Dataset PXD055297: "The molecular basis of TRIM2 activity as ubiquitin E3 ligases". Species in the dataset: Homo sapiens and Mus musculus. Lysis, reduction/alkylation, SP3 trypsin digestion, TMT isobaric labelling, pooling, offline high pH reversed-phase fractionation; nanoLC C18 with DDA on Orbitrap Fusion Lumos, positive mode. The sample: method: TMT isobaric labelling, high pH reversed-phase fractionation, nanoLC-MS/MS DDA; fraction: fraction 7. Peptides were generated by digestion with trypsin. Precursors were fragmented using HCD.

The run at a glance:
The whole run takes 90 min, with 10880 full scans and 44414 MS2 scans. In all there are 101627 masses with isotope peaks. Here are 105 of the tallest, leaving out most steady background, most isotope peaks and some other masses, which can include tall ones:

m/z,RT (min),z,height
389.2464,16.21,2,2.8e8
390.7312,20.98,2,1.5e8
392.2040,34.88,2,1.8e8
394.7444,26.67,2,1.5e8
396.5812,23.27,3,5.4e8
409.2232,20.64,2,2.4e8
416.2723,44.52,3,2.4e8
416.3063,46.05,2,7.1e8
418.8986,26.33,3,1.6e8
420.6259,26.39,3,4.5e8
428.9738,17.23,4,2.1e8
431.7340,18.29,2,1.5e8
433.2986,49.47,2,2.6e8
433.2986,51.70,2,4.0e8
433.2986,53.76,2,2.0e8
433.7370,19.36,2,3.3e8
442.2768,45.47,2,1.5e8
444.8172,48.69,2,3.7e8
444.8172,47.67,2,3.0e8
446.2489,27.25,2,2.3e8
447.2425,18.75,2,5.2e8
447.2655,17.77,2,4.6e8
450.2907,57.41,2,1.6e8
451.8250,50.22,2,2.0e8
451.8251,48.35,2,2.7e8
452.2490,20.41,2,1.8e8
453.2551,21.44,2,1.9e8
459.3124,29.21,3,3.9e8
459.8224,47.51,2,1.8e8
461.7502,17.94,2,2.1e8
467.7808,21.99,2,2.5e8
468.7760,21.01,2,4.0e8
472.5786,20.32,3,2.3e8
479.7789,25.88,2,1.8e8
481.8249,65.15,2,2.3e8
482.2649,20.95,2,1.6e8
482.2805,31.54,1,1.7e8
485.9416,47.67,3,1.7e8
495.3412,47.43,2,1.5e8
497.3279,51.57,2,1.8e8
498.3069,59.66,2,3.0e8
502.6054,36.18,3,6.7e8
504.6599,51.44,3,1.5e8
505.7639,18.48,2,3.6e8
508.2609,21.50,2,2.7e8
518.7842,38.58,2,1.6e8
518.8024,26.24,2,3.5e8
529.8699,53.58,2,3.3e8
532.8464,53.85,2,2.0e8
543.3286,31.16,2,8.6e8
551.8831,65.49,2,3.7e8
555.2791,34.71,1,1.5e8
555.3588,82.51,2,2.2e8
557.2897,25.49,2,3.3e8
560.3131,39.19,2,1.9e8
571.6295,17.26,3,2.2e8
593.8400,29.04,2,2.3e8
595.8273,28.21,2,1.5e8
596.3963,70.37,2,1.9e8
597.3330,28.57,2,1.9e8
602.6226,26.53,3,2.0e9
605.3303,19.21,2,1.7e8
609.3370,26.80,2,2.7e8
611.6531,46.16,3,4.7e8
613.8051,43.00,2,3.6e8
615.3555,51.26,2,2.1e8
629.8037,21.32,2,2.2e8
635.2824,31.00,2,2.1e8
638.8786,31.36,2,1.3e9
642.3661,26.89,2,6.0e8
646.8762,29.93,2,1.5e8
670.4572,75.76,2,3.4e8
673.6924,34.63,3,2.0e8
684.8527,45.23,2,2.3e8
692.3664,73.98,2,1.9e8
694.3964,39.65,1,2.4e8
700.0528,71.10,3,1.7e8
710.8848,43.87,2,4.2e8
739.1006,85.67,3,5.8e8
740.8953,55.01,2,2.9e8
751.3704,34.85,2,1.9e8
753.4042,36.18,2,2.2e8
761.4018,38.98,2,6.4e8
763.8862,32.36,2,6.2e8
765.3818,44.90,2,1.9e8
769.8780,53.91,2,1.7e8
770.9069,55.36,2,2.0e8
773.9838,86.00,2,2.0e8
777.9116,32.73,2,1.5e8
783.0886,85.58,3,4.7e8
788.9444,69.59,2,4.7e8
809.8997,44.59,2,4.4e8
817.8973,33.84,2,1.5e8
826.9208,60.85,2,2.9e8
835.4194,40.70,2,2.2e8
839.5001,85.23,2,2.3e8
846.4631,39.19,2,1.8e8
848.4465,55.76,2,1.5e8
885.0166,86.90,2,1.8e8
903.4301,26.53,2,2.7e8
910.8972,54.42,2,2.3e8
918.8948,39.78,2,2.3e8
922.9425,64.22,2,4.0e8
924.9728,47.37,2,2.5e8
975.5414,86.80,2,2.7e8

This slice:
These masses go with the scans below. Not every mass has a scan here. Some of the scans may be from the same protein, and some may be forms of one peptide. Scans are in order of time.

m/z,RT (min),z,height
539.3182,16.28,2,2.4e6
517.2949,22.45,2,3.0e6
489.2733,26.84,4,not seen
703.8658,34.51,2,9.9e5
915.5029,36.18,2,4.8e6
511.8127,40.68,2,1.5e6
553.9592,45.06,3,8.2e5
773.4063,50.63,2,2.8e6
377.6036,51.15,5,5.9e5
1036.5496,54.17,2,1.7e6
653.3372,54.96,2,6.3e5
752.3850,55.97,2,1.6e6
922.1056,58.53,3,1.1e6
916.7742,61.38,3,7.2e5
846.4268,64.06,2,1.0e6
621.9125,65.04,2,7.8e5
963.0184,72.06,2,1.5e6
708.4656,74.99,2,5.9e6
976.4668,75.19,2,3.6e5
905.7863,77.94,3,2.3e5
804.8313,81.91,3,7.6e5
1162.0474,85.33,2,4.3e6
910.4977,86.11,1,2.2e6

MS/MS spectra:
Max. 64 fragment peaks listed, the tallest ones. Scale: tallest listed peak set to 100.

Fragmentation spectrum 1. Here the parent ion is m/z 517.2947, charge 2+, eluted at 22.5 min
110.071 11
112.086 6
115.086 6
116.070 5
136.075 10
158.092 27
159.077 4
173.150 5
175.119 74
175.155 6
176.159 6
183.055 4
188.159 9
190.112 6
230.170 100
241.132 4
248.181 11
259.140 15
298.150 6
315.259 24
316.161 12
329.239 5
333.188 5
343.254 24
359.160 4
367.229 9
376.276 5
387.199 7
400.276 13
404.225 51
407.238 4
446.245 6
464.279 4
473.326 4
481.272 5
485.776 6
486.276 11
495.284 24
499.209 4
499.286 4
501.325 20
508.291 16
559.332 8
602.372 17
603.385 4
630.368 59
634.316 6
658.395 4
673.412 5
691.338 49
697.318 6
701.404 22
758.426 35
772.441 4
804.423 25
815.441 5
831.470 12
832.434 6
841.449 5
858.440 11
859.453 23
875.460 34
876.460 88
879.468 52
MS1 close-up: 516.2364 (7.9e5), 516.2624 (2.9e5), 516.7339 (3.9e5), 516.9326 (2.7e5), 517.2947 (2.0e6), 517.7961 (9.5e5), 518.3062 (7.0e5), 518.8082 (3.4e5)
Fragment annotation: 175.119 (y1 +R) | 333.188 (y3 +GT) | 404.225 (y4 +A) | 634.316 (y6 +TE) | 691.338 (y7 +G) | 343.254 (b1 +(tmt)-I) | 400.276 (b2 +G) | 501.325 (b3 +T) | 630.368 (b4 +E) | 701.404 (b5 +A) | 758.426 (b6 +G) | 158.092 (y1-17) | 259.140 (y2-17) | 316.161 (y3-17) | 387.199 (y4-17) | 315.259 (a1) | 473.326 (a3) | 602.372 (a4) | 673.412 (a5) | 508.291 (prec-18^2+) | 159.077 (int. GT) | 112.086 (imm. R-17) | 230.170 (whole tag)
Assignment: (tmt)-IGTEAGTR
Conf.: almost certain

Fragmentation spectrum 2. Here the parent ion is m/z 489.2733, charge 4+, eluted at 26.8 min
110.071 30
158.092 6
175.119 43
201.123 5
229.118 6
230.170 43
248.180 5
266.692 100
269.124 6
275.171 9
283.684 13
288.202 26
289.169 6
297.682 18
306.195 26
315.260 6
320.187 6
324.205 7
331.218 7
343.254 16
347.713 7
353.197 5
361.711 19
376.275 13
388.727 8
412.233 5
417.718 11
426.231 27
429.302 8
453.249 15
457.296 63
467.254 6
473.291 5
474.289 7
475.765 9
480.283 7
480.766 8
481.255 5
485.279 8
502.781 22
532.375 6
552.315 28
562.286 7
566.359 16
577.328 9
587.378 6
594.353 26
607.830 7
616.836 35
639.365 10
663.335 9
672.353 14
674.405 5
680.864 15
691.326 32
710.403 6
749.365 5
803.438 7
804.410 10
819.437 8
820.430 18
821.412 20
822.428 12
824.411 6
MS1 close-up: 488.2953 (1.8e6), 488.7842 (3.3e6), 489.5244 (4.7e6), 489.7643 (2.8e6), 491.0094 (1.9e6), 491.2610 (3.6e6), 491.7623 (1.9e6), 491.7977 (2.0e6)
Fragment annotation: 175.119 (y1 +R) | 532.375 (y2 +K(tmt)) | 266.692 (y2^2+) | 324.205 (y3^2+ +D) | 388.727 (y4^2+ +E) | 453.249 (y5^2+ +E) | 502.781 (y6^2+ +V) | 552.315 (y7^2+ +V) | 616.836 (y8^2+ +E) | 680.864 (y9^2+ +Q) | 343.254 (b1 +(tmt)-L) | 457.296 (b2 +N) | 594.353 (b3 +H) | 297.682 (b3^2+) | 361.711 (b4^2+ +Q) | 426.231 (b5^2+ +E) | 475.765 (b6^2+ +V) | 158.092 (y1-17) | 607.830 (y8-18^2+) | 672.353 (y9-17^2+) | 577.328 (b3-17) | 289.169 (b3-17^2+) | 353.197 (b4-17^2+) | 417.718 (b5-17^2+) | 467.254 (b6-17^2+) | 315.260 (a1) | 429.302 (a2) | 566.359 (a3) | 201.123 (int. EV-28) | 229.118 (int. EV) | 473.291 (int. DK(tmt)) | 110.071 (imm. H) | 230.170 (whole tag)
Assignment: (tmt)-LNHQEVVEEDK(tmt)R
Conf.: almost certain

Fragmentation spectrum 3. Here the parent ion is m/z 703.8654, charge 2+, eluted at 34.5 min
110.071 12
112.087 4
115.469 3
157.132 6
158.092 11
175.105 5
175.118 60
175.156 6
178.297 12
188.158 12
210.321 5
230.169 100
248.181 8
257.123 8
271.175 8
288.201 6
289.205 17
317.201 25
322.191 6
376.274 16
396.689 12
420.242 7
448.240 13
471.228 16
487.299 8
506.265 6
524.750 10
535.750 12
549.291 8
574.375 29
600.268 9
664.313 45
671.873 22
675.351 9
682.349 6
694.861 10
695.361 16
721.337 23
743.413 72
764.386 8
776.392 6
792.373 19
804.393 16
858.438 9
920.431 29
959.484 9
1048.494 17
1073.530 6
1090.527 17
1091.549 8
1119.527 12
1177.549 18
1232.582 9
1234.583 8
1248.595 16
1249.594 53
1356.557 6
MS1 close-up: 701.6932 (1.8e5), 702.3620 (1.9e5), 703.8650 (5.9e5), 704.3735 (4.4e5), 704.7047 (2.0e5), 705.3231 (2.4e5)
Fragment annotation: 175.118 (y1 +R) | 288.201 (y2 +L) | 487.299 (y4 +QA) | 743.413 (y7 +GAQ) | 858.438 (y8 +D) | 959.484 (y9 +T) | 1090.527 (y10 +M) | 317.201 (b1 +(tmt)-S) | 448.240 (b2 +M) | 549.291 (b3 +T) | 664.313 (b4 +D) | 721.337 (b5 +G) | 792.373 (b6 +A) | 920.431 (b7 +Q) | 1048.494 (b8 +Q) | 1119.527 (b9 +A) | 158.092 (y1-17) | 271.175 (y2-17) | 289.205 (a1) | 420.242 (a2) | 694.861 (prec-18^2+) | 257.123 (int. QQ) | 112.087 (imm. R-17) | 230.169 (whole tag) | 695.361 (prec-18^2+ M+1)
Assignment: (tmt)-SMTDGAQQALR
Conf.: almost certain

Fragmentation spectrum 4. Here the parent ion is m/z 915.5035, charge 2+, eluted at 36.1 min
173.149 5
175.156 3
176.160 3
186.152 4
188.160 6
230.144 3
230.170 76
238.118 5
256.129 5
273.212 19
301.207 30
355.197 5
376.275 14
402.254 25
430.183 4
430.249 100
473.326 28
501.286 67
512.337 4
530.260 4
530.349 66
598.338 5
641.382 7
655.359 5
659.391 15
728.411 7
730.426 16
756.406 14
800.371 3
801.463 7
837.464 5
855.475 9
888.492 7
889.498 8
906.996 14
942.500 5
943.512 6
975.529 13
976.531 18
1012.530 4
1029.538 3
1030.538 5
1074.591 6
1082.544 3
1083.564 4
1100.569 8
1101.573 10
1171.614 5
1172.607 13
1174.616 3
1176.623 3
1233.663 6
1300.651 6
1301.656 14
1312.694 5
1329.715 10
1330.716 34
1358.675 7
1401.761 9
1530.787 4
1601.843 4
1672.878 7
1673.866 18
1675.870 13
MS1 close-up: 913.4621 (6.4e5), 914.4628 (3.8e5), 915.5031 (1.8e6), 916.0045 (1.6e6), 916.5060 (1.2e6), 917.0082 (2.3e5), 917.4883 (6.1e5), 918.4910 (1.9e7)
Fragment annotation: 376.275 (y1 +K(tmt)) | 473.326 (y2 +P) | 530.349 (y3 +G) | 659.391 (y4 +E) | 730.426 (y5 +A) | 801.463 (y6 +A) | 888.492 (y7 +S) | 975.529 (y8 +S) | 1074.591 (y9 +V) | 1329.715 (y12 +PGT) | 301.207 (b1 +(tmt)-A) | 430.249 (b2 +E) | 501.286 (b3 +A) | 598.338 (b4 +P) | 655.359 (b5 +G) | 756.406 (b6 +T) | 855.475 (b7 +V) | 942.500 (b8 +S) | 1029.538 (b9 +S) | 1100.569 (b10 +A) | 1171.614 (b11 +A) | 1300.651 (b12 +E) | 512.337 (y3-18) | 641.382 (y4-18) | 1312.694 (y12-17) | 837.464 (b7-18) | 273.212 (a1) | 402.254 (a2) | 728.411 (a6) | 906.996 (prec-17^2+) | 238.118 (int. PGT-18) | 256.129 (int. PGT) | 355.197 (int. PGTV) | 230.170 (whole tag) | 1101.573 (b10 M+1)
Assignment: (tmt)-AEAPGTVSSAAEGPK(tmt)
Conf.: almost certain

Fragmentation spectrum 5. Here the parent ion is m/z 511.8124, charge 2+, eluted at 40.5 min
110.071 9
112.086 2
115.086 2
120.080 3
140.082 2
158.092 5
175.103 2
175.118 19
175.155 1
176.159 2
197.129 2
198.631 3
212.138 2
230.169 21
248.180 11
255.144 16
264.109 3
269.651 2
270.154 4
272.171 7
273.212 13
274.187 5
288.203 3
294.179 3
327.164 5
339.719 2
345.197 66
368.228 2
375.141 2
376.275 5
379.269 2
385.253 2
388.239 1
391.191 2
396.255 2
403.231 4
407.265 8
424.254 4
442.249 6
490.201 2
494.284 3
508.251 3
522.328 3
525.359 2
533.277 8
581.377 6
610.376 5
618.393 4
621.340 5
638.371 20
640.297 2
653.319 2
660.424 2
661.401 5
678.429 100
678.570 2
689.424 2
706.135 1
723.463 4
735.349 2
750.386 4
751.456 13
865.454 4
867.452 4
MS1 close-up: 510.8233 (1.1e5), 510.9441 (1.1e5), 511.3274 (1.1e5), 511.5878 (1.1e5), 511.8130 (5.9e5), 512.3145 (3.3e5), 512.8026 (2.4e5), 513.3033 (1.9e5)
Fragment annotation: 175.118 (y1 +R) | 272.171 (y2 +P) | 385.253 (y3 +L) | 581.377 (y5 +PV) | 678.429 (y6 +P) | 339.719 (y6^2+) | 345.197 (b1 +(tmt)-D) | 442.249 (b2 +P) | 638.371 (b4 +PV) | 751.456 (b5 +L) | 158.092 (y1-17) | 255.144 (y2-17) | 368.228 (y3-17) | 661.401 (y6-17) | 610.376 (a4) | 723.463 (a5) | 197.129 (int. PV) | 294.179 (int. PPV) | 407.265 (int. PPVL) | 112.086 (imm. R-17) | 230.169 (whole tag)
Assignment: (tmt)-DPPVLPR
Conf.: highly likely

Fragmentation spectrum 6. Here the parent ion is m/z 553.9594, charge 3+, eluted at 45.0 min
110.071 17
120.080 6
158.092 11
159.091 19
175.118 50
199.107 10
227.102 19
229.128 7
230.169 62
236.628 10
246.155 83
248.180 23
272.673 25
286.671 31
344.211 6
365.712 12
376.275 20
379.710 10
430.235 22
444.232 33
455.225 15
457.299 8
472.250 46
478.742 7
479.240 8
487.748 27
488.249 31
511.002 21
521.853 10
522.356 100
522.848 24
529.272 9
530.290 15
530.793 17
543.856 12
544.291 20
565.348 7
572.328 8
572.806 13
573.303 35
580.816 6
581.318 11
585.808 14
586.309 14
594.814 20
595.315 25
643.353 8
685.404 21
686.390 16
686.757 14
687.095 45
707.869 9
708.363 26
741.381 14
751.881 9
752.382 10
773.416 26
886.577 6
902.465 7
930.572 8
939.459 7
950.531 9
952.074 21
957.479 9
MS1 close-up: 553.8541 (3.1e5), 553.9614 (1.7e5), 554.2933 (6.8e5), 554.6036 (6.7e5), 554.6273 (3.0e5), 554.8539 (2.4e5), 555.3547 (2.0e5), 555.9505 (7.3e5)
Fragment annotation: 175.118 (y1 +R) | 246.155 (y2 +A) | 472.250 (y4 +PE) | 236.628 (y4^2+) | 573.303 (y5 +T) | 686.390 (y6 +L) | 773.416 (y7 +S) | 902.465 (y8 +E) | 572.328 (b3 +(tmt)-RGE) | 286.671 (b3^2+) | 379.710 (b4^2+ +W) | 444.232 (b5^2+ +E) | 487.748 (b6^2+ +S) | 544.291 (b7^2+ +L) | 594.814 (b8^2+ +T) | 643.353 (b9^2+ +P) | 707.869 (b10^2+ +E) | 158.092 (y1-17) | 229.128 (y2-17) | 455.225 (y4-17) | 741.381 (b4-17) | 957.479 (b6-17) | 478.742 (b6-18^2+) | 479.240 (b6-17^2+) | 585.808 (b8-18^2+) | 586.309 (b8-17^2+) | 199.107 (int. TP) | 227.102 (int. PE) | 159.091 (imm. W) | 230.169 (whole tag) | 488.249 (b6^2+ M+1) | 595.315 (b8^2+ M+1)
Assignment: (tmt)-RGEWESLTPEAR
Conf.: almost certain

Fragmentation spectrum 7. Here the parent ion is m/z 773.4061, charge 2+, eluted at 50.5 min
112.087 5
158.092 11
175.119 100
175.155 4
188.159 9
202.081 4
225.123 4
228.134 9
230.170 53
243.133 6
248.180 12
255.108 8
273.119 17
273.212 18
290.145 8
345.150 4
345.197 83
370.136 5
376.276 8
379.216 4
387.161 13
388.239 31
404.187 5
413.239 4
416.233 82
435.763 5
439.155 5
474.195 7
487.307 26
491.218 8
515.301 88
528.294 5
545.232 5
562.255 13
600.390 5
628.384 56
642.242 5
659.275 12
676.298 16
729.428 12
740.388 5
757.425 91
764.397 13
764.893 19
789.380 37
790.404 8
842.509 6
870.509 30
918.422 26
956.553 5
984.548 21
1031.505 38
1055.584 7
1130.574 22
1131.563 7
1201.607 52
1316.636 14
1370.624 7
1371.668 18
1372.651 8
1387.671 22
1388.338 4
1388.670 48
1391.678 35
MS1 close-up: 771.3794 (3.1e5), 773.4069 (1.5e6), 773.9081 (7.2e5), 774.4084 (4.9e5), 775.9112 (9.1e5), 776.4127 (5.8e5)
Fragment annotation: 175.119 (y1 +R) | 290.145 (y2 +D) | 404.187 (y3 +N) | 491.218 (y4 +S) | 562.255 (y5 +A) | 676.298 (y6 +N) | 789.380 (y7 +L) | 918.422 (y8 +E) | 1031.505 (y9 +L) | 1130.574 (y10 +V) | 1201.607 (y11 +A) | 345.197 (b1 +(tmt)-D) | 416.233 (b2 +A) | 515.301 (b3 +V) | 628.384 (b4 +L) | 757.425 (b5 +E) | 870.509 (b6 +L) | 984.548 (b7 +N) | 1055.584 (b8 +A) | 158.092 (y1-17) | 273.119 (y2-17) | 387.161 (y3-17) | 474.195 (y4-17) | 545.232 (y5-17) | 659.275 (y6-17) | 388.239 (a2) | 487.307 (a3) | 600.390 (a4) | 729.428 (a5) | 842.509 (a6) | 956.553 (a7) | 764.397 (prec-18^2+) | 764.893 (prec-17^2+) | 202.081 (int. SN) | 225.123 (int. LE-18) | 228.134 (int. LN) | 243.133 (int. LE) | 413.239 (int. AVLE) | 112.087 (imm. R-17) | 230.170 (whole tag)
Assignment: (tmt)-DAVLELNASNDR
Conf.: almost certain

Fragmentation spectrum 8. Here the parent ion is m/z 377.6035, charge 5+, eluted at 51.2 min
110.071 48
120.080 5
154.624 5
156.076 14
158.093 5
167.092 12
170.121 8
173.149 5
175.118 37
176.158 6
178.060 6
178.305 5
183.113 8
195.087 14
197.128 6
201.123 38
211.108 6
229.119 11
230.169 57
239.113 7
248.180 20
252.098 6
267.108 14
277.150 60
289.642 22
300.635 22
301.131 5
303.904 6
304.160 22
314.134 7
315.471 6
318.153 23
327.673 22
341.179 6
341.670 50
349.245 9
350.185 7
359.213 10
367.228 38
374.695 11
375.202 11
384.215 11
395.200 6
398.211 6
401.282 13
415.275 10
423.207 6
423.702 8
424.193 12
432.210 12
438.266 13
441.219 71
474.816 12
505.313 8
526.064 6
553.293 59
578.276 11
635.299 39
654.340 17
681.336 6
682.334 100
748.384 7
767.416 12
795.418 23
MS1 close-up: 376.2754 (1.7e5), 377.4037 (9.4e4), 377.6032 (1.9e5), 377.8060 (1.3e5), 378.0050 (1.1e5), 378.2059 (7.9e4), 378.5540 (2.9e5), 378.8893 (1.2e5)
Fragment annotation: 175.118 (y1 +R) | 304.160 (y2 +E) | 441.219 (y3 +H) | 578.276 (y4 +H) | 289.642 (y4^2+) | 635.299 (y5 +G) | 318.153 (y5^2+) | 748.384 (y6 +L) | 374.695 (y6^2+) | 432.210 (y7^2+ +D) | 367.228 (b1 +(tmt)-H) | 438.266 (b2 +A) | 553.293 (b3 +D) | 277.150 (b3^2+) | 682.334 (b4 +E) | 341.670 (b4^2+) | 795.418 (b5 +I) | 398.211 (b5^2+) | 158.093 (y1-17) | 423.207 (y3-18) | 424.193 (y3-17) | 654.340 (a4) | 167.092 (int. GH-28) | 195.087 (int. GH) | 201.123 (int. LD-28) | 229.119 (int. LD) | 239.113 (int. HE-28) | 267.108 (int. HE) | 110.071 (imm. H) | 230.169 (whole tag)
Assignment: (tmt)-HADEILLDLGHHER
Conf.: almost certain

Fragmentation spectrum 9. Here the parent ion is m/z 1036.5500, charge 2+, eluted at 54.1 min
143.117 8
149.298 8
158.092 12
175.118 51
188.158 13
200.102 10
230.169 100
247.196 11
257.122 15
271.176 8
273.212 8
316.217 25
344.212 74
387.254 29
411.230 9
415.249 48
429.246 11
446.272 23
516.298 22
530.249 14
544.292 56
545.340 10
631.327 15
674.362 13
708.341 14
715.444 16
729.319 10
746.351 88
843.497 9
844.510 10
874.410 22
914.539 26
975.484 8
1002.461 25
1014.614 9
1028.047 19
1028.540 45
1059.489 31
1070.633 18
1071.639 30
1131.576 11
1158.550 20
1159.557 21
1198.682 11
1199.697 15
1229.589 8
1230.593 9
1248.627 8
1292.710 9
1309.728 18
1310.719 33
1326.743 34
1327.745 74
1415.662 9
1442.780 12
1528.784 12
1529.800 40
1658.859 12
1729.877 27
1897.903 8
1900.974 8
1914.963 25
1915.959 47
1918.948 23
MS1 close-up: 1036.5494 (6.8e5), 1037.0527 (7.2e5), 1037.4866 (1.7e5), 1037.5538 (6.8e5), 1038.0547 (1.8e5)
Fragment annotation: 175.118 (y1 +R) | 446.272 (y4 +TGI) | 545.340 (y5 +V) | 715.444 (y7 +GI) | 843.497 (y8 +Q) | 914.539 (y9 +A) | 1070.633 (y11 +GV) | 1198.682 (y12 +Q) | 1326.743 (y13 +Q) | 1528.784 (y15 +SD) | 344.212 (b1 +(tmt)-N) | 415.249 (b2 +A) | 544.292 (b3 +E) | 631.327 (b4 +S) | 746.351 (b5 +D) | 874.410 (b6 +Q) | 1002.461 (b7 +Q) | 1059.489 (b8 +G) | 1158.550 (b9 +V) | 1229.589 (b10 +A) | 158.092 (y1-17) | 271.176 (y2-17) | 429.246 (y4-17) | 1309.728 (y13-17) | 729.319 (b5-17) | 316.217 (a1) | 387.254 (a2) | 516.298 (a3) | 1028.047 (prec-17^2+) | 200.102 (int. AQ) | 257.122 (int. QQ) | 230.169 (whole tag) | 1028.540 (prec-17^2+ M+1) | 1159.557 (b9 M+1) | 1230.593 (b10 M+1)
Assignment: (tmt)-NAESDQQGVAQGIVTGIR
Conf.: almost certain

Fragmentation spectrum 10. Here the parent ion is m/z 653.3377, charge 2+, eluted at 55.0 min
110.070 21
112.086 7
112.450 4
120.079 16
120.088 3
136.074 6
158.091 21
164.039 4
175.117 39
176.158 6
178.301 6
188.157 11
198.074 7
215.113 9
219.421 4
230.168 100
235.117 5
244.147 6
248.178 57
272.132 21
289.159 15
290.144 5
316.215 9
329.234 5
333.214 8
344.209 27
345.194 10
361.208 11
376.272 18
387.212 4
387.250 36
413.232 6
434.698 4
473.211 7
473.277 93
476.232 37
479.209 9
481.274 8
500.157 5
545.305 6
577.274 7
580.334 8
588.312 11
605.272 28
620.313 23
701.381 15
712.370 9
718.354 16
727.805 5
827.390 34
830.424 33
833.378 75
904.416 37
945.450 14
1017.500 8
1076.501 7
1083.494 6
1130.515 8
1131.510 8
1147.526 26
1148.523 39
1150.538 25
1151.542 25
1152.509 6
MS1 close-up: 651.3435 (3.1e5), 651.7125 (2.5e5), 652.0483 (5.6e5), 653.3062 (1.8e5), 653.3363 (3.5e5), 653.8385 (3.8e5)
Fragment annotation: 175.117 (y1 +R) | 289.159 (y3 +GG) | 473.277 (y5 +AI) | 701.381 (y7 +ID) | 830.424 (y8 +E) | 945.450 (y9 +D) | 361.208 (b1 +(tmt)-M) | 476.232 (b2 +D) | 605.272 (b3 +E) | 718.354 (b4 +I) | 833.378 (b5 +D) | 904.416 (b6 +A) | 1017.500 (b7 +I) | 158.091 (y1-17) | 215.113 (y2-17) | 272.132 (y3-17) | 333.214 (a1) | 577.274 (a3) | 413.232 (int. IDAI) | 112.086 (imm. R-17) | 230.168 (whole tag)
Assignment: (tmt)-MDEIDAIGGR
Conf.: almost certain

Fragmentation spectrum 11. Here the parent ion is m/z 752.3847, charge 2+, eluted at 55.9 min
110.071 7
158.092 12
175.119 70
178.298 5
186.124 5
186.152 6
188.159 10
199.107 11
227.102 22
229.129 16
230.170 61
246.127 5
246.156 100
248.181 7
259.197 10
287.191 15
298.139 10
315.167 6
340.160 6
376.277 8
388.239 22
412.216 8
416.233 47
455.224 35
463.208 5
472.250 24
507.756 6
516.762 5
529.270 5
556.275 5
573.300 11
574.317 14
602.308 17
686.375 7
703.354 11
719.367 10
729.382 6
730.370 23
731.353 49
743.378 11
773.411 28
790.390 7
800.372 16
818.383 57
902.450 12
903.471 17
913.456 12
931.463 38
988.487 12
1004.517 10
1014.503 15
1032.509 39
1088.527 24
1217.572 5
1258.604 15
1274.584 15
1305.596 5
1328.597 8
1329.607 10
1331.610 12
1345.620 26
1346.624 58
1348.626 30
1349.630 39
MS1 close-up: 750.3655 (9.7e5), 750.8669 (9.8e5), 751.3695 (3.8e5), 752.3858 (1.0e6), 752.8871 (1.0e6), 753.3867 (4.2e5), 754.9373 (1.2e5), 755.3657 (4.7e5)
Relative to scan 6, the neutral mass is about 156.10 Da lighter. Shared peaks include that scan's y1, y2, y4, y5, y6, y7 and y8. Moved by the same mass: that scan's b3 to 416.233 (b2 here).
Fragment annotation: 175.119 (y1 +R) | 246.156 (y2 +A) | 472.250 (y4 +PE) | 573.300 (y5 +T) | 686.375 (y6 +L) | 773.411 (y7 +S) | 902.450 (y8 +E) | 1088.527 (y9 +W) | 1217.572 (y10 +E) | 287.191 (b1 +(tmt)-G) | 416.233 (b2 +E) | 602.308 (b3 +W) | 731.353 (b4 +E) | 818.383 (b5 +S) | 931.463 (b6 +L) | 1032.509 (b7 +T) | 1258.604 (b9 +PE) | 158.092 (y1-17) | 229.129 (y2-17) | 455.224 (y4-17) | 556.275 (y5-17) | 800.372 (b5-18) | 913.456 (b6-18) | 1014.503 (b7-18) | 259.197 (a1) | 388.239 (a2) | 574.317 (a3) | 703.354 (a4) | 790.390 (a5) | 903.471 (a6) | 1004.517 (a7) | 743.378 (prec-18^2+) | 199.107 (int. TP) | 227.102 (int. PE) | 298.139 (int. PEA) | 230.170 (whole tag)
Assignment: (tmt)-GEWESLTPEAR
Conf.: almost certain

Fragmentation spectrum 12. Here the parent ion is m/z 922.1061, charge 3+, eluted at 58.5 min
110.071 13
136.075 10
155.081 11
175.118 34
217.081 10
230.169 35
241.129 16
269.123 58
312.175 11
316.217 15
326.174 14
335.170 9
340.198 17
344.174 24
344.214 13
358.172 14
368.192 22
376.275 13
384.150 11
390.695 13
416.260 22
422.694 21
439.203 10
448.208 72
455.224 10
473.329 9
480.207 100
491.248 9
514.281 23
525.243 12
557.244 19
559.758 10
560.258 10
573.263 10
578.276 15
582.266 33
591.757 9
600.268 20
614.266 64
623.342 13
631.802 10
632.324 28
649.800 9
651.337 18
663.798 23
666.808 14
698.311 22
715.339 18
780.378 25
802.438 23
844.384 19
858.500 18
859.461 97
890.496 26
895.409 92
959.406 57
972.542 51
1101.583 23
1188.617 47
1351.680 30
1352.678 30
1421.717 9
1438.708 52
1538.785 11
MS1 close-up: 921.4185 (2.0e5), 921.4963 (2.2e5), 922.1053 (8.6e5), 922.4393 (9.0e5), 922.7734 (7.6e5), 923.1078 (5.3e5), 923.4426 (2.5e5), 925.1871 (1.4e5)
Fragment annotation: 175.118 (y1 +R) | 416.260 (y3 +QI) | 802.438 (y7) | 859.461 (y8 +G) | 972.542 (y9 +I) | 1101.583 (y10 +E) | 1188.617 (y11 +S) | 1351.680 (y12 +Y) | 1438.708 (y13 +S) | 344.214 (b1 +(tmt)-N) | 491.248 (b2 +M(ox)) | 578.276 (b3 +S) | 715.339 (b4 +H) | 358.172 (b4^2+) | 844.384 (b5 +E) | 422.694 (b5^2+) | 959.406 (b6 +D) | 480.207 (b6^2+) | 557.244 (b8^2+ +PG) | 614.266 (b9^2+ +N) | 663.798 (b10^2+ +V) | 514.281 (b3-64) | 651.337 (b4-64) | 698.311 (b4-17) | 780.378 (b5-64) | 895.409 (b6-64) | 316.217 (a1) | 155.081 (int. PG) | 217.081 (int. SE) | 269.123 (int. PGN) | 368.192 (int. PGNV) | 384.150 (int. DPGN) | 455.224 (int. PGNVS) | 110.071 (imm. H) | 136.075 (imm. Y) | 230.169 (whole tag) | 1352.678 (y12 M+1)
Assignment: (tmt)-NM(ox)SHEDPGNVSYSEIGGLSEQIR
Conf.: almost certain

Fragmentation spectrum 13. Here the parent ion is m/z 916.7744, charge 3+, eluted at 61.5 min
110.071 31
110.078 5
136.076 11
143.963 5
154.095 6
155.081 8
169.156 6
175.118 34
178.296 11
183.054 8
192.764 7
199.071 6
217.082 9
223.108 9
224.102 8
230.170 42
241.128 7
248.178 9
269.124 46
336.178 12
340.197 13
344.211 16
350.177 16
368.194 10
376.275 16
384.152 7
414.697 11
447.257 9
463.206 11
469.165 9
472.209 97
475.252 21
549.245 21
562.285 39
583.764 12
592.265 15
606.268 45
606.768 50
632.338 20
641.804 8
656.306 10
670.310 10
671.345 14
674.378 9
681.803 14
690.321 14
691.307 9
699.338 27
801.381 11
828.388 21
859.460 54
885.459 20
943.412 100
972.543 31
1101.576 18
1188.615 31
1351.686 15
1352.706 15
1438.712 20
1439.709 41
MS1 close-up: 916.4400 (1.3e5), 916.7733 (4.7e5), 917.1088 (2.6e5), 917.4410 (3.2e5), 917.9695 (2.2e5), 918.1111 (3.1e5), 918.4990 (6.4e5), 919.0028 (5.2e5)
Compared with scan 12, the neutral mass is about 16.00 Da lighter. Recurring here: scan 12's b1, y1, y8, y9, y10, y11, y12 and y13. Moved by the same mass, divided by the ion's charge: scan 12's b2 to 475.252, b3 to 562.285, b4 to 699.338, b4^2+ to 350.177, b5 to 828.388.
Fragment annotation: 175.118 (y1 +R) | 632.338 (y5) | 859.460 (y8 +GGL) | 972.543 (y9 +I) | 1101.576 (y10 +E) | 1188.615 (y11 +S) | 1351.686 (y12 +Y) | 1438.712 (y13 +S) | 344.211 (b1 +(tmt)-N) | 475.252 (b2 +M) | 562.285 (b3 +S) | 699.338 (b4 +H) | 350.177 (b4^2+) | 828.388 (b5 +E) | 414.697 (b5^2+) | 943.412 (b6 +D) | 472.209 (b6^2+) | 549.245 (b8^2+ +PG) | 606.268 (b9^2+ +N) | 463.206 (b6-18^2+) | 690.321 (b11-18^2+) | 447.257 (a2) | 671.345 (a4) | 155.081 (int. PG) | 199.071 (int. SE-18) | 217.082 (int. SE) | 269.124 (int. PGN) | 368.194 (int. PGNV) | 384.152 (int. DPGN) | 469.165 (int. SHED) | 110.071 (imm. H) | 136.076 (imm. Y) | 230.170 (whole tag) | 606.768 (b9^2+ M+1)
Assignment: (tmt)-NMSHEDPGNVSYSEIGGLSEQIR
Conf.: almost certain

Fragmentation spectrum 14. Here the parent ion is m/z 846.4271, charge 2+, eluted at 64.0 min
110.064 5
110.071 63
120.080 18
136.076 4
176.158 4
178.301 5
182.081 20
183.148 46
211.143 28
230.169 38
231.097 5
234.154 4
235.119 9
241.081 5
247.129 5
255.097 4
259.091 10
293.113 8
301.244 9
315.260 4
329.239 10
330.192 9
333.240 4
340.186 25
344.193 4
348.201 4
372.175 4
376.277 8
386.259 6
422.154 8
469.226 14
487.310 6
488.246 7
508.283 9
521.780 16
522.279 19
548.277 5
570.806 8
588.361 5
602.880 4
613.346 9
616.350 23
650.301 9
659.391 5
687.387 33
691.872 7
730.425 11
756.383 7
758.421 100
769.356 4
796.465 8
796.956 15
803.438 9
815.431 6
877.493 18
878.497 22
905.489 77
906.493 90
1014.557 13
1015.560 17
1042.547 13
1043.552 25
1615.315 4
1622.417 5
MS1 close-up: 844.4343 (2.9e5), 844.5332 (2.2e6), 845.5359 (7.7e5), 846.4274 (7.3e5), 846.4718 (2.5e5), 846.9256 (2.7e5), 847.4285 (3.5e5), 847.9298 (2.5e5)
Fragment annotation: 182.081 (y1 +Y) | 650.301 (y5) | 329.239 (b1 +(tmt)-V) | 386.259 (b2 +G) | 487.310 (b3 +T) | 616.350 (b4 +E) | 687.387 (b5 +A) | 758.421 (b6 +A) | 905.489 (b7 +F) | 1042.547 (b8 +H) | 521.780 (b8^2+) | 293.113 (y2-18) | 422.154 (y3-18) | 769.356 (y6-18) | 301.244 (a1) | 659.391 (a5) | 730.425 (a6) | 877.493 (a7) | 1014.557 (a8) | 183.148 (int. PI-28) | 211.143 (int. PI) | 231.097 (int. TE) | 235.119 (int. HP) | 241.081 (int. EE-18) | 259.091 (int. EE) | 340.186 (int. PIE) | 348.201 (int. HPI) | 372.175 (int. IEE) | 469.226 (int. PIEE) | 110.071 (imm. H) | 120.080 (imm. F) | 136.076 (imm. Y) | 230.169 (whole tag) | 522.279 (b8^2+ M+1)
Assignment: (tmt)-VGTEAAFHPIEEY
Conf.: almost certain

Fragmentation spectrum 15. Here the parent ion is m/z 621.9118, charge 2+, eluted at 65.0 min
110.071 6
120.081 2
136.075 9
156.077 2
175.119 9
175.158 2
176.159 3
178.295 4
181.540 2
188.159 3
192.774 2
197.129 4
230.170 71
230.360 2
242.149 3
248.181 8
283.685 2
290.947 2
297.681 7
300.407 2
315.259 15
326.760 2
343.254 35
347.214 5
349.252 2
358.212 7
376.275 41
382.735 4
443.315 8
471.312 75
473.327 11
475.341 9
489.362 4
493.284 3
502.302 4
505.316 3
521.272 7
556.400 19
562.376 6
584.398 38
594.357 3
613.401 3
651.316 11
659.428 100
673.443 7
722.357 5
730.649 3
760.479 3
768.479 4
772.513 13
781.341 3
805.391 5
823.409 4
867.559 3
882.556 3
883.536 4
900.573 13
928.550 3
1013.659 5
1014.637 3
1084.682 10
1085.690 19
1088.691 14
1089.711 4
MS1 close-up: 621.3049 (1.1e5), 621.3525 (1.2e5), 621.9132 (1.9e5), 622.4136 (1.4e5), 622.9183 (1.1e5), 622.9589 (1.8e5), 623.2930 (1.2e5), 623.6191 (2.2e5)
Fragment annotation: 376.275 (y1 +K(tmt)) | 475.341 (y2 +V) | 562.376 (y3 +S) | 659.428 (y4 +P) | 772.513 (y5 +I) | 900.573 (y6 +Q) | 343.254 (b1 +(tmt)-L) | 471.312 (b2 +Q) | 584.398 (b3 +I) | 768.479 (b5 +PS) | 867.559 (b6 +V) | 882.556 (y6-18) | 883.536 (y6-17) | 315.259 (a1) | 443.315 (a2) | 556.400 (a3) | 613.401 (prec-17^2+) | 242.149 (int. QI) | 230.170 (whole tag)
Assignment: (tmt)-LQIPSVK(tmt)
Conf.: almost certain

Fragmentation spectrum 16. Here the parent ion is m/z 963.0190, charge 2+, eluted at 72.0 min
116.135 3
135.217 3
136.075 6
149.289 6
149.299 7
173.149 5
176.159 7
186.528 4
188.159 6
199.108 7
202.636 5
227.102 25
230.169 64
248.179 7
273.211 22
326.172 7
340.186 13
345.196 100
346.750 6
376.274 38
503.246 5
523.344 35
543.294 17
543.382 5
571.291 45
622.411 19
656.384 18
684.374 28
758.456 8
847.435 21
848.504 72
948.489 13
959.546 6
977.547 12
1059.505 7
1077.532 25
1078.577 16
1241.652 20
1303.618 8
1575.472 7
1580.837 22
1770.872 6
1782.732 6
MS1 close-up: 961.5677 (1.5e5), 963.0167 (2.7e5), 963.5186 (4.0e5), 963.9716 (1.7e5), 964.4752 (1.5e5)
Fragment annotation: 376.274 (y1 +K(tmt)) | 523.344 (y2 +F) | 622.411 (y3 +V) | 848.504 (y5 +PE) | 977.547 (y6 +E) | 1241.652 (y8 +YT) | 1580.837 (y11 +PEI) | 345.196 (b1 +(tmt)-D) | 571.291 (b3 +PE) | 684.374 (b4 +I) | 847.435 (b5 +Y) | 948.489 (b6 +T) | 1077.532 (b7 +E) | 1303.618 (b9 +PE) | 959.546 (y6-18) | 1059.505 (b7-18) | 543.294 (a3) | 199.108 (int. PE-28) | 227.102 (int. PE) | 326.172 (int. PEV) | 340.186 (int. PEI) | 503.246 (int. PEIY) | 136.075 (imm. Y) | 230.169 (whole tag)
Assignment: (tmt)-DPEIYTEPEVFK(tmt)
Conf.: almost certain

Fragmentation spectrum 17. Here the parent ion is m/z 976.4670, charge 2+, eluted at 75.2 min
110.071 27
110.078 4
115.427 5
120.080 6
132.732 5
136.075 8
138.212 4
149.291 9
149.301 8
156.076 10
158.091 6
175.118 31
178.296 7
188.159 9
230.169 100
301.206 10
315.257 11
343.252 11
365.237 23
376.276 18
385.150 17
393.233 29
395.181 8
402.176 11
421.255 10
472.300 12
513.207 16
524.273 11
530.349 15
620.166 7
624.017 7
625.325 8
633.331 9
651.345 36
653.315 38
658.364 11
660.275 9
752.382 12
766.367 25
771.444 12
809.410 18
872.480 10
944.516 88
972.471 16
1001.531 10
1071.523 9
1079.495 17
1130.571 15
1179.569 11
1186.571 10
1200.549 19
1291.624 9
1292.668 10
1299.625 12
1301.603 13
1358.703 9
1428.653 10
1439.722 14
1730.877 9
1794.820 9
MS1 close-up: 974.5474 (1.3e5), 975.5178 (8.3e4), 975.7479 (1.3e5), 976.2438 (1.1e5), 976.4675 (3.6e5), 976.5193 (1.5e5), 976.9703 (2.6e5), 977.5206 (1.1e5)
Fragment annotation: 175.118 (y1 +R) | 421.255 (y3 +FV) | 651.345 (y5 +TE) | 766.367 (y6 +D) | 1200.549 (y10) | 1299.625 (y11 +V) | 1428.653 (y12 +E) | 393.233 (b1 +(tmt)-Y) | 524.273 (b2 +M) | 653.315 (b3 +E) | 752.382 (b4 +V) | 809.410 (b5 +G) | 972.471 (b6 +Y) | 1071.523 (b7 +V) | 1186.571 (b8 +D) | 1301.603 (b9 +D) | 158.091 (y1-17) | 633.331 (y5-18) | 365.237 (a1) | 625.325 (a3) | 120.080 (imm. F) | 136.075 (imm. Y) | 230.169 (whole tag)
Assignment: (tmt)-YMEVGYVDDTEFVR
Conf.: almost certain
Probably co-isolated: (tmt)-LEGELTEEVEM(ox)AK(tmt) (2+, m/z 976.52): 376.276 (y1) | 658.364 (b4) | 771.444 (b5) | 1001.531 (b7) | 1130.571 (b8)

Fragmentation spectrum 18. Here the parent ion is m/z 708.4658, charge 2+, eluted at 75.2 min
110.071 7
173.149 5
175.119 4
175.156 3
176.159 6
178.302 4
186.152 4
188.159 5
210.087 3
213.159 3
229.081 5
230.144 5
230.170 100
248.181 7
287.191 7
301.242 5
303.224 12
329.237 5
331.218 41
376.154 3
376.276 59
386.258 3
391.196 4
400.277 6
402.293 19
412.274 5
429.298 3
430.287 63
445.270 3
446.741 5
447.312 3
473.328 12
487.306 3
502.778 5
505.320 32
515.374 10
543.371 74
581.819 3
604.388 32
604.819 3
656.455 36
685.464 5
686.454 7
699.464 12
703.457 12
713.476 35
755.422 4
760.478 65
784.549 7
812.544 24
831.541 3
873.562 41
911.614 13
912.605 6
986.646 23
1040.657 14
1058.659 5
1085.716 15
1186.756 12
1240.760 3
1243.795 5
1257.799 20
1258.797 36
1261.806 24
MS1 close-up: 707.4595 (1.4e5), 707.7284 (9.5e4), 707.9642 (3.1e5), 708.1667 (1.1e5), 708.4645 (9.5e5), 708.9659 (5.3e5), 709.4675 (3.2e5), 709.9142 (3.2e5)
Fragment annotation: 376.276 (y1 +K(tmt)) | 505.320 (y2 +E) | 604.388 (y3 +V) | 703.457 (y4 +V) | 760.478 (y5 +G) | 873.562 (y6 +L) | 986.646 (y7 +L) | 1085.716 (y8 +V) | 331.218 (b1 +(tmt)-T) | 430.287 (b2 +V) | 543.371 (b3 +L) | 656.455 (b4 +L) | 713.476 (b5 +G) | 812.544 (b6 +V) | 911.614 (b7 +V) | 1040.657 (b8 +E) | 487.306 (y2-18) | 412.274 (b2-18) | 303.224 (a1) | 402.293 (a2) | 515.374 (a3) | 784.549 (a6) | 699.464 (prec-18^2+) | 213.159 (int. VL) | 230.170 (whole tag)
Assignment: (tmt)-TVLLGVVEK(tmt)
Conf.: almost certain

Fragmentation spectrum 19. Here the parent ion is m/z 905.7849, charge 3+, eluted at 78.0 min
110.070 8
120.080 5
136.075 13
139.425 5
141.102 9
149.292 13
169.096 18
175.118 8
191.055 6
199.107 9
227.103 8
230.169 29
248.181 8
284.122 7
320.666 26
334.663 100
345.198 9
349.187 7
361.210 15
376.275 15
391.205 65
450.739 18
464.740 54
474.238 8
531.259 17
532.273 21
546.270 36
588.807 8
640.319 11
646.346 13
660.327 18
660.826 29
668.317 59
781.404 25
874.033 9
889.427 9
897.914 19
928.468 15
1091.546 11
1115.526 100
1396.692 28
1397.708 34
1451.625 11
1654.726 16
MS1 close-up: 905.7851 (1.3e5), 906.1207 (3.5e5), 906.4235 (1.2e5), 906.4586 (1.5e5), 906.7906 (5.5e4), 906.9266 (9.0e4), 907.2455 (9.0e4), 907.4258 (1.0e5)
Fragment annotation: 175.118 (y1 +R) | 349.187 (y3 +SS) | 646.346 (y6 +PSL) | 889.427 (y8 +EN) | 1115.526 (y10 +PE) | 1396.692 (y13 +PAI) | 345.198 (b1 +(tmt)-D) | 474.238 (b2 +E) | 531.259 (b3 +G) | 668.317 (b4 +H) | 334.663 (b4^2+) | 781.404 (b5 +L) | 391.205 (b5^2+) | 928.468 (b6 +F) | 464.740 (b6^2+) | 1091.546 (b7 +Y) | 546.270 (b7^2+) | 660.327 (b9^2+ +ID) | 532.273 (y5-17) | 640.319 (a4) | 141.102 (int. PA-28) | 169.096 (int. PA) | 199.107 (int. PE-28) | 227.103 (int. PE) | 284.122 (int. DPA) | 110.070 (imm. H) | 120.080 (imm. F) | 136.075 (imm. Y) | 230.169 (whole tag) | 660.826 (b9^2+ M+1)
Assignment: (tmt)-DEGHLFYIDPAIPEENPSLSSR
Conf.: almost certain

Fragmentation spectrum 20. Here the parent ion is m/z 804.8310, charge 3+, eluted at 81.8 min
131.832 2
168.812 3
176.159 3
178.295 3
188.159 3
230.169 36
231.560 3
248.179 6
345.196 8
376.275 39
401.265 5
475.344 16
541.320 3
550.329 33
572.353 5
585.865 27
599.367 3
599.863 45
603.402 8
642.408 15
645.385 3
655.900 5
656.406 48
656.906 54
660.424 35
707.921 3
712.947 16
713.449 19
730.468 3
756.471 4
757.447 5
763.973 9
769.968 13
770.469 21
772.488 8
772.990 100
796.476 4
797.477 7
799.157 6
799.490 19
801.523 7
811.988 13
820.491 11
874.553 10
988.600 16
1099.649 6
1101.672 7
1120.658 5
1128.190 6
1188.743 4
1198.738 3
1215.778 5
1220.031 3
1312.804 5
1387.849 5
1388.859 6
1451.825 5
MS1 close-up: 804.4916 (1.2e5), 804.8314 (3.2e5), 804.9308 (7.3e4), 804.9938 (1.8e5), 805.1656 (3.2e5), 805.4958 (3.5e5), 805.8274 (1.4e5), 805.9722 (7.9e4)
Fragment annotation: 376.275 (y1 +K(tmt)) | 475.344 (y2 +V) | 603.402 (y3 +Q) | 660.424 (y4 +G) | 874.553 (y6 +TL) | 988.600 (y7 +N) | 1101.672 (y8 +I) | 345.196 (b1 +(tmt)-D) | 801.523 (b3 +VK(tmt)) | 401.265 (b3^2+) | 1099.649 (b6 +PSN) | 550.329 (b6^2+) | 599.863 (b7^2+ +V) | 656.406 (b8^2+ +L) | 712.947 (b9^2+ +I) | 769.968 (b10^2+ +N) | 820.491 (b11^2+ +T) | 599.367 (y9-17^2+) | 797.477 (y13-18^2+) | 541.320 (b6-18^2+) | 799.157 (prec-17^3+) | 230.169 (whole tag) | 656.906 (b8^2+ M+1) | 713.449 (b9^2+ M+1) | 770.469 (b10^2+ M+1)
Assignment: (tmt)-DVK(tmt)PSNVLINTLGQVK(tmt)
Conf.: almost certain

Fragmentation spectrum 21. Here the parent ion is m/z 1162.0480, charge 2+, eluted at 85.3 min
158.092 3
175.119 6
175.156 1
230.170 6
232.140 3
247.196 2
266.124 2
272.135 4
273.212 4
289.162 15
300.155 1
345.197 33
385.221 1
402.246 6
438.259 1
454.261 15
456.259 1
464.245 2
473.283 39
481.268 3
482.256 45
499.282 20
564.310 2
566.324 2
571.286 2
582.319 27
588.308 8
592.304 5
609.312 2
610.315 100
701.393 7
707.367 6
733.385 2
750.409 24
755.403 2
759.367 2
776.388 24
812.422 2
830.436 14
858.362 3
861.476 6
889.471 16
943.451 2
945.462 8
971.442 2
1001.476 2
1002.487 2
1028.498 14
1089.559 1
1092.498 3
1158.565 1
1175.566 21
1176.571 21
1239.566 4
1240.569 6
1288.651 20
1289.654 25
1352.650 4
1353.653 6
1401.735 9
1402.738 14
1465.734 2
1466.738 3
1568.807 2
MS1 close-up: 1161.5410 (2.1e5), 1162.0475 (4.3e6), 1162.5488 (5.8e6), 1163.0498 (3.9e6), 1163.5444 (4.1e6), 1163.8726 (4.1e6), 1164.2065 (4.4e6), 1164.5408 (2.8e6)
Compared with scan 10, this peptide measures about 1017.42 Da heavier. Shared peaks include that scan's y1, y3, y5, y7, y8 and y9.
Fragment annotation: 175.119 (y1 +R) | 232.140 (y2 +G) | 289.162 (y3 +G) | 402.246 (y4 +I) | 473.283 (y5 +A) | 588.308 (y6 +D) | 701.393 (y7 +I) | 830.436 (y8 +E) | 945.462 (y9 +D) | 1092.498 (y10 +M(ox)) | 1239.566 (y11 +F) | 1352.650 (y12 +I) | 1465.734 (y13 +I) | 345.197 (b1 +(tmt)-D) | 482.256 (b2 +H) | 610.315 (b3 +Q) | 707.367 (b4 +P) | 858.362 (b5 +C(triox)) | 971.442 (b6 +I) | 158.092 (y1-17) | 272.135 (y3-17) | 385.221 (y4-17) | 456.259 (y5-17) | 571.286 (y6-17) | 812.422 (y8-18) | 1028.498 (y10-64) | 1175.566 (y11-64) | 1288.651 (y12-64) | 1401.735 (y13-64) | 464.245 (b2-18) | 592.304 (b3-18) | 454.261 (a2) | 582.319 (a3) | 943.451 (a6) | 266.124 (int. HQ) | 300.155 (int. IDA) | 230.170 (whole tag) | 1176.571 (y11-64 M+1) | 1240.569 (y11 M+1) | 1289.654 (y12-64 M+1) | 1353.653 (y12 M+1) | 1402.738 (y13-64 M+1)
Assignment: (tmt)-DHQPC(triox)IIFM(ox)DEIDAIGGR
Conf.: highly likely

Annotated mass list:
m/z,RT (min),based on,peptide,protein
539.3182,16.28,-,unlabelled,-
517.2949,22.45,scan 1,(tmt)-IGTEAGTR,Armcx3
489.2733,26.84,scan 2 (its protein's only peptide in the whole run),(tmt)-LNHQEVVEEDK(tmt)R,Syf2 (rests on one peptide)
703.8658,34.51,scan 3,(tmt)-SMTDGAQQALR,Rfc2
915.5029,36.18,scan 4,(tmt)-AEAPGTVSSAAEGPK(tmt),Nudcd3
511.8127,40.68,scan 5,(tmt)-DPPVLPR,Nudcd3
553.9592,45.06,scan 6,(tmt)-RGEWESLTPEAR,Ube4a
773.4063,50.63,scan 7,(tmt)-DAVLELNASNDR,Rfc2
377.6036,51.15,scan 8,(tmt)-HADEILLDLGHHER,Fut8
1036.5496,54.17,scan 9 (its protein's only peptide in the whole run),(tmt)-NAESDQQGVAQGIVTGIR,Mfsd14b (rests on one peptide)
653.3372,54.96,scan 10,(tmt)-MDEIDAIGGR,Psmc6
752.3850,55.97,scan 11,(tmt)-GEWESLTPEAR,Ube4a
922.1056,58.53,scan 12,(tmt)-NM(ox)SHEDPGNVSYSEIGGLSEQIR,Psmc6
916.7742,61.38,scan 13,(tmt)-NMSHEDPGNVSYSEIGGLSEQIR,Psmc6
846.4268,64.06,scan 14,(tmt)-VGTEAAFHPIEEY,Fut8
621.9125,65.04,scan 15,(tmt)-LQIPSVK(tmt),Kiaa1549
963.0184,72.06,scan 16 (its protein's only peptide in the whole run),(tmt)-DPEIYTEPEVFK(tmt),Ptgis (rests on one peptide)
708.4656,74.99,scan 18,(tmt)-TVLLGVVEK(tmt),Kiaa1549
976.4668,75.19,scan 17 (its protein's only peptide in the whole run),(tmt)-YMEVGYVDDTEFVR,H2-K1 (rests on one peptide)
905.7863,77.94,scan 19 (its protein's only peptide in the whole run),(tmt)-DEGHLFYIDPAIPEENPSLSSR,Dagla (rests on one peptide)
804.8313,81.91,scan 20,(tmt)-DVK(tmt)PSNVLINTLGQVK(tmt),Map2k6
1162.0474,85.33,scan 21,(tmt)-DHQPC(triox)IIFM(ox)DEIDAIGGR,Psmc6
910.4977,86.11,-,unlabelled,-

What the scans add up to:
- Scans 3 and 7: 2 peptides of Replication factor C subunit 2 (Rfc2, Q9WUK4). These scans cover residues 95-106 and 140-150 of its 349 residues.
- Scans 4 and 5: 2 peptides of NudC domain-containing protein 3 (Nudcd3, Q8R1N4). These scans cover residues 151-172 of its 363 residues.
- Scans 6 and 11: 2 peptides of Ubiquitin conjugation factor E4 A (Ube4a, E9Q735). These scans cover residues 780-791 of its 1028 residues.
- Scans 8 and 14: 2 peptides of Alpha-(1,6)-fucosyltransferase (Fut8, Q9WTS2). These scans cover residues 148-161 and 370-382 of its 575 residues.
- Scans 10, 12, 13 and 21: 3 peptides of 26S proteasome regulatory subunit 10B (Psmc6, P62334). These scans cover residues 121-143 and 224-241 of its 389 residues.
- Scans 15 and 18: 2 peptides of UPF0606 protein KIAA1549 (Kiaa1549, Q68FD9). These scans cover residues 1162-1170 and 1334-1340 of its 1940 residues.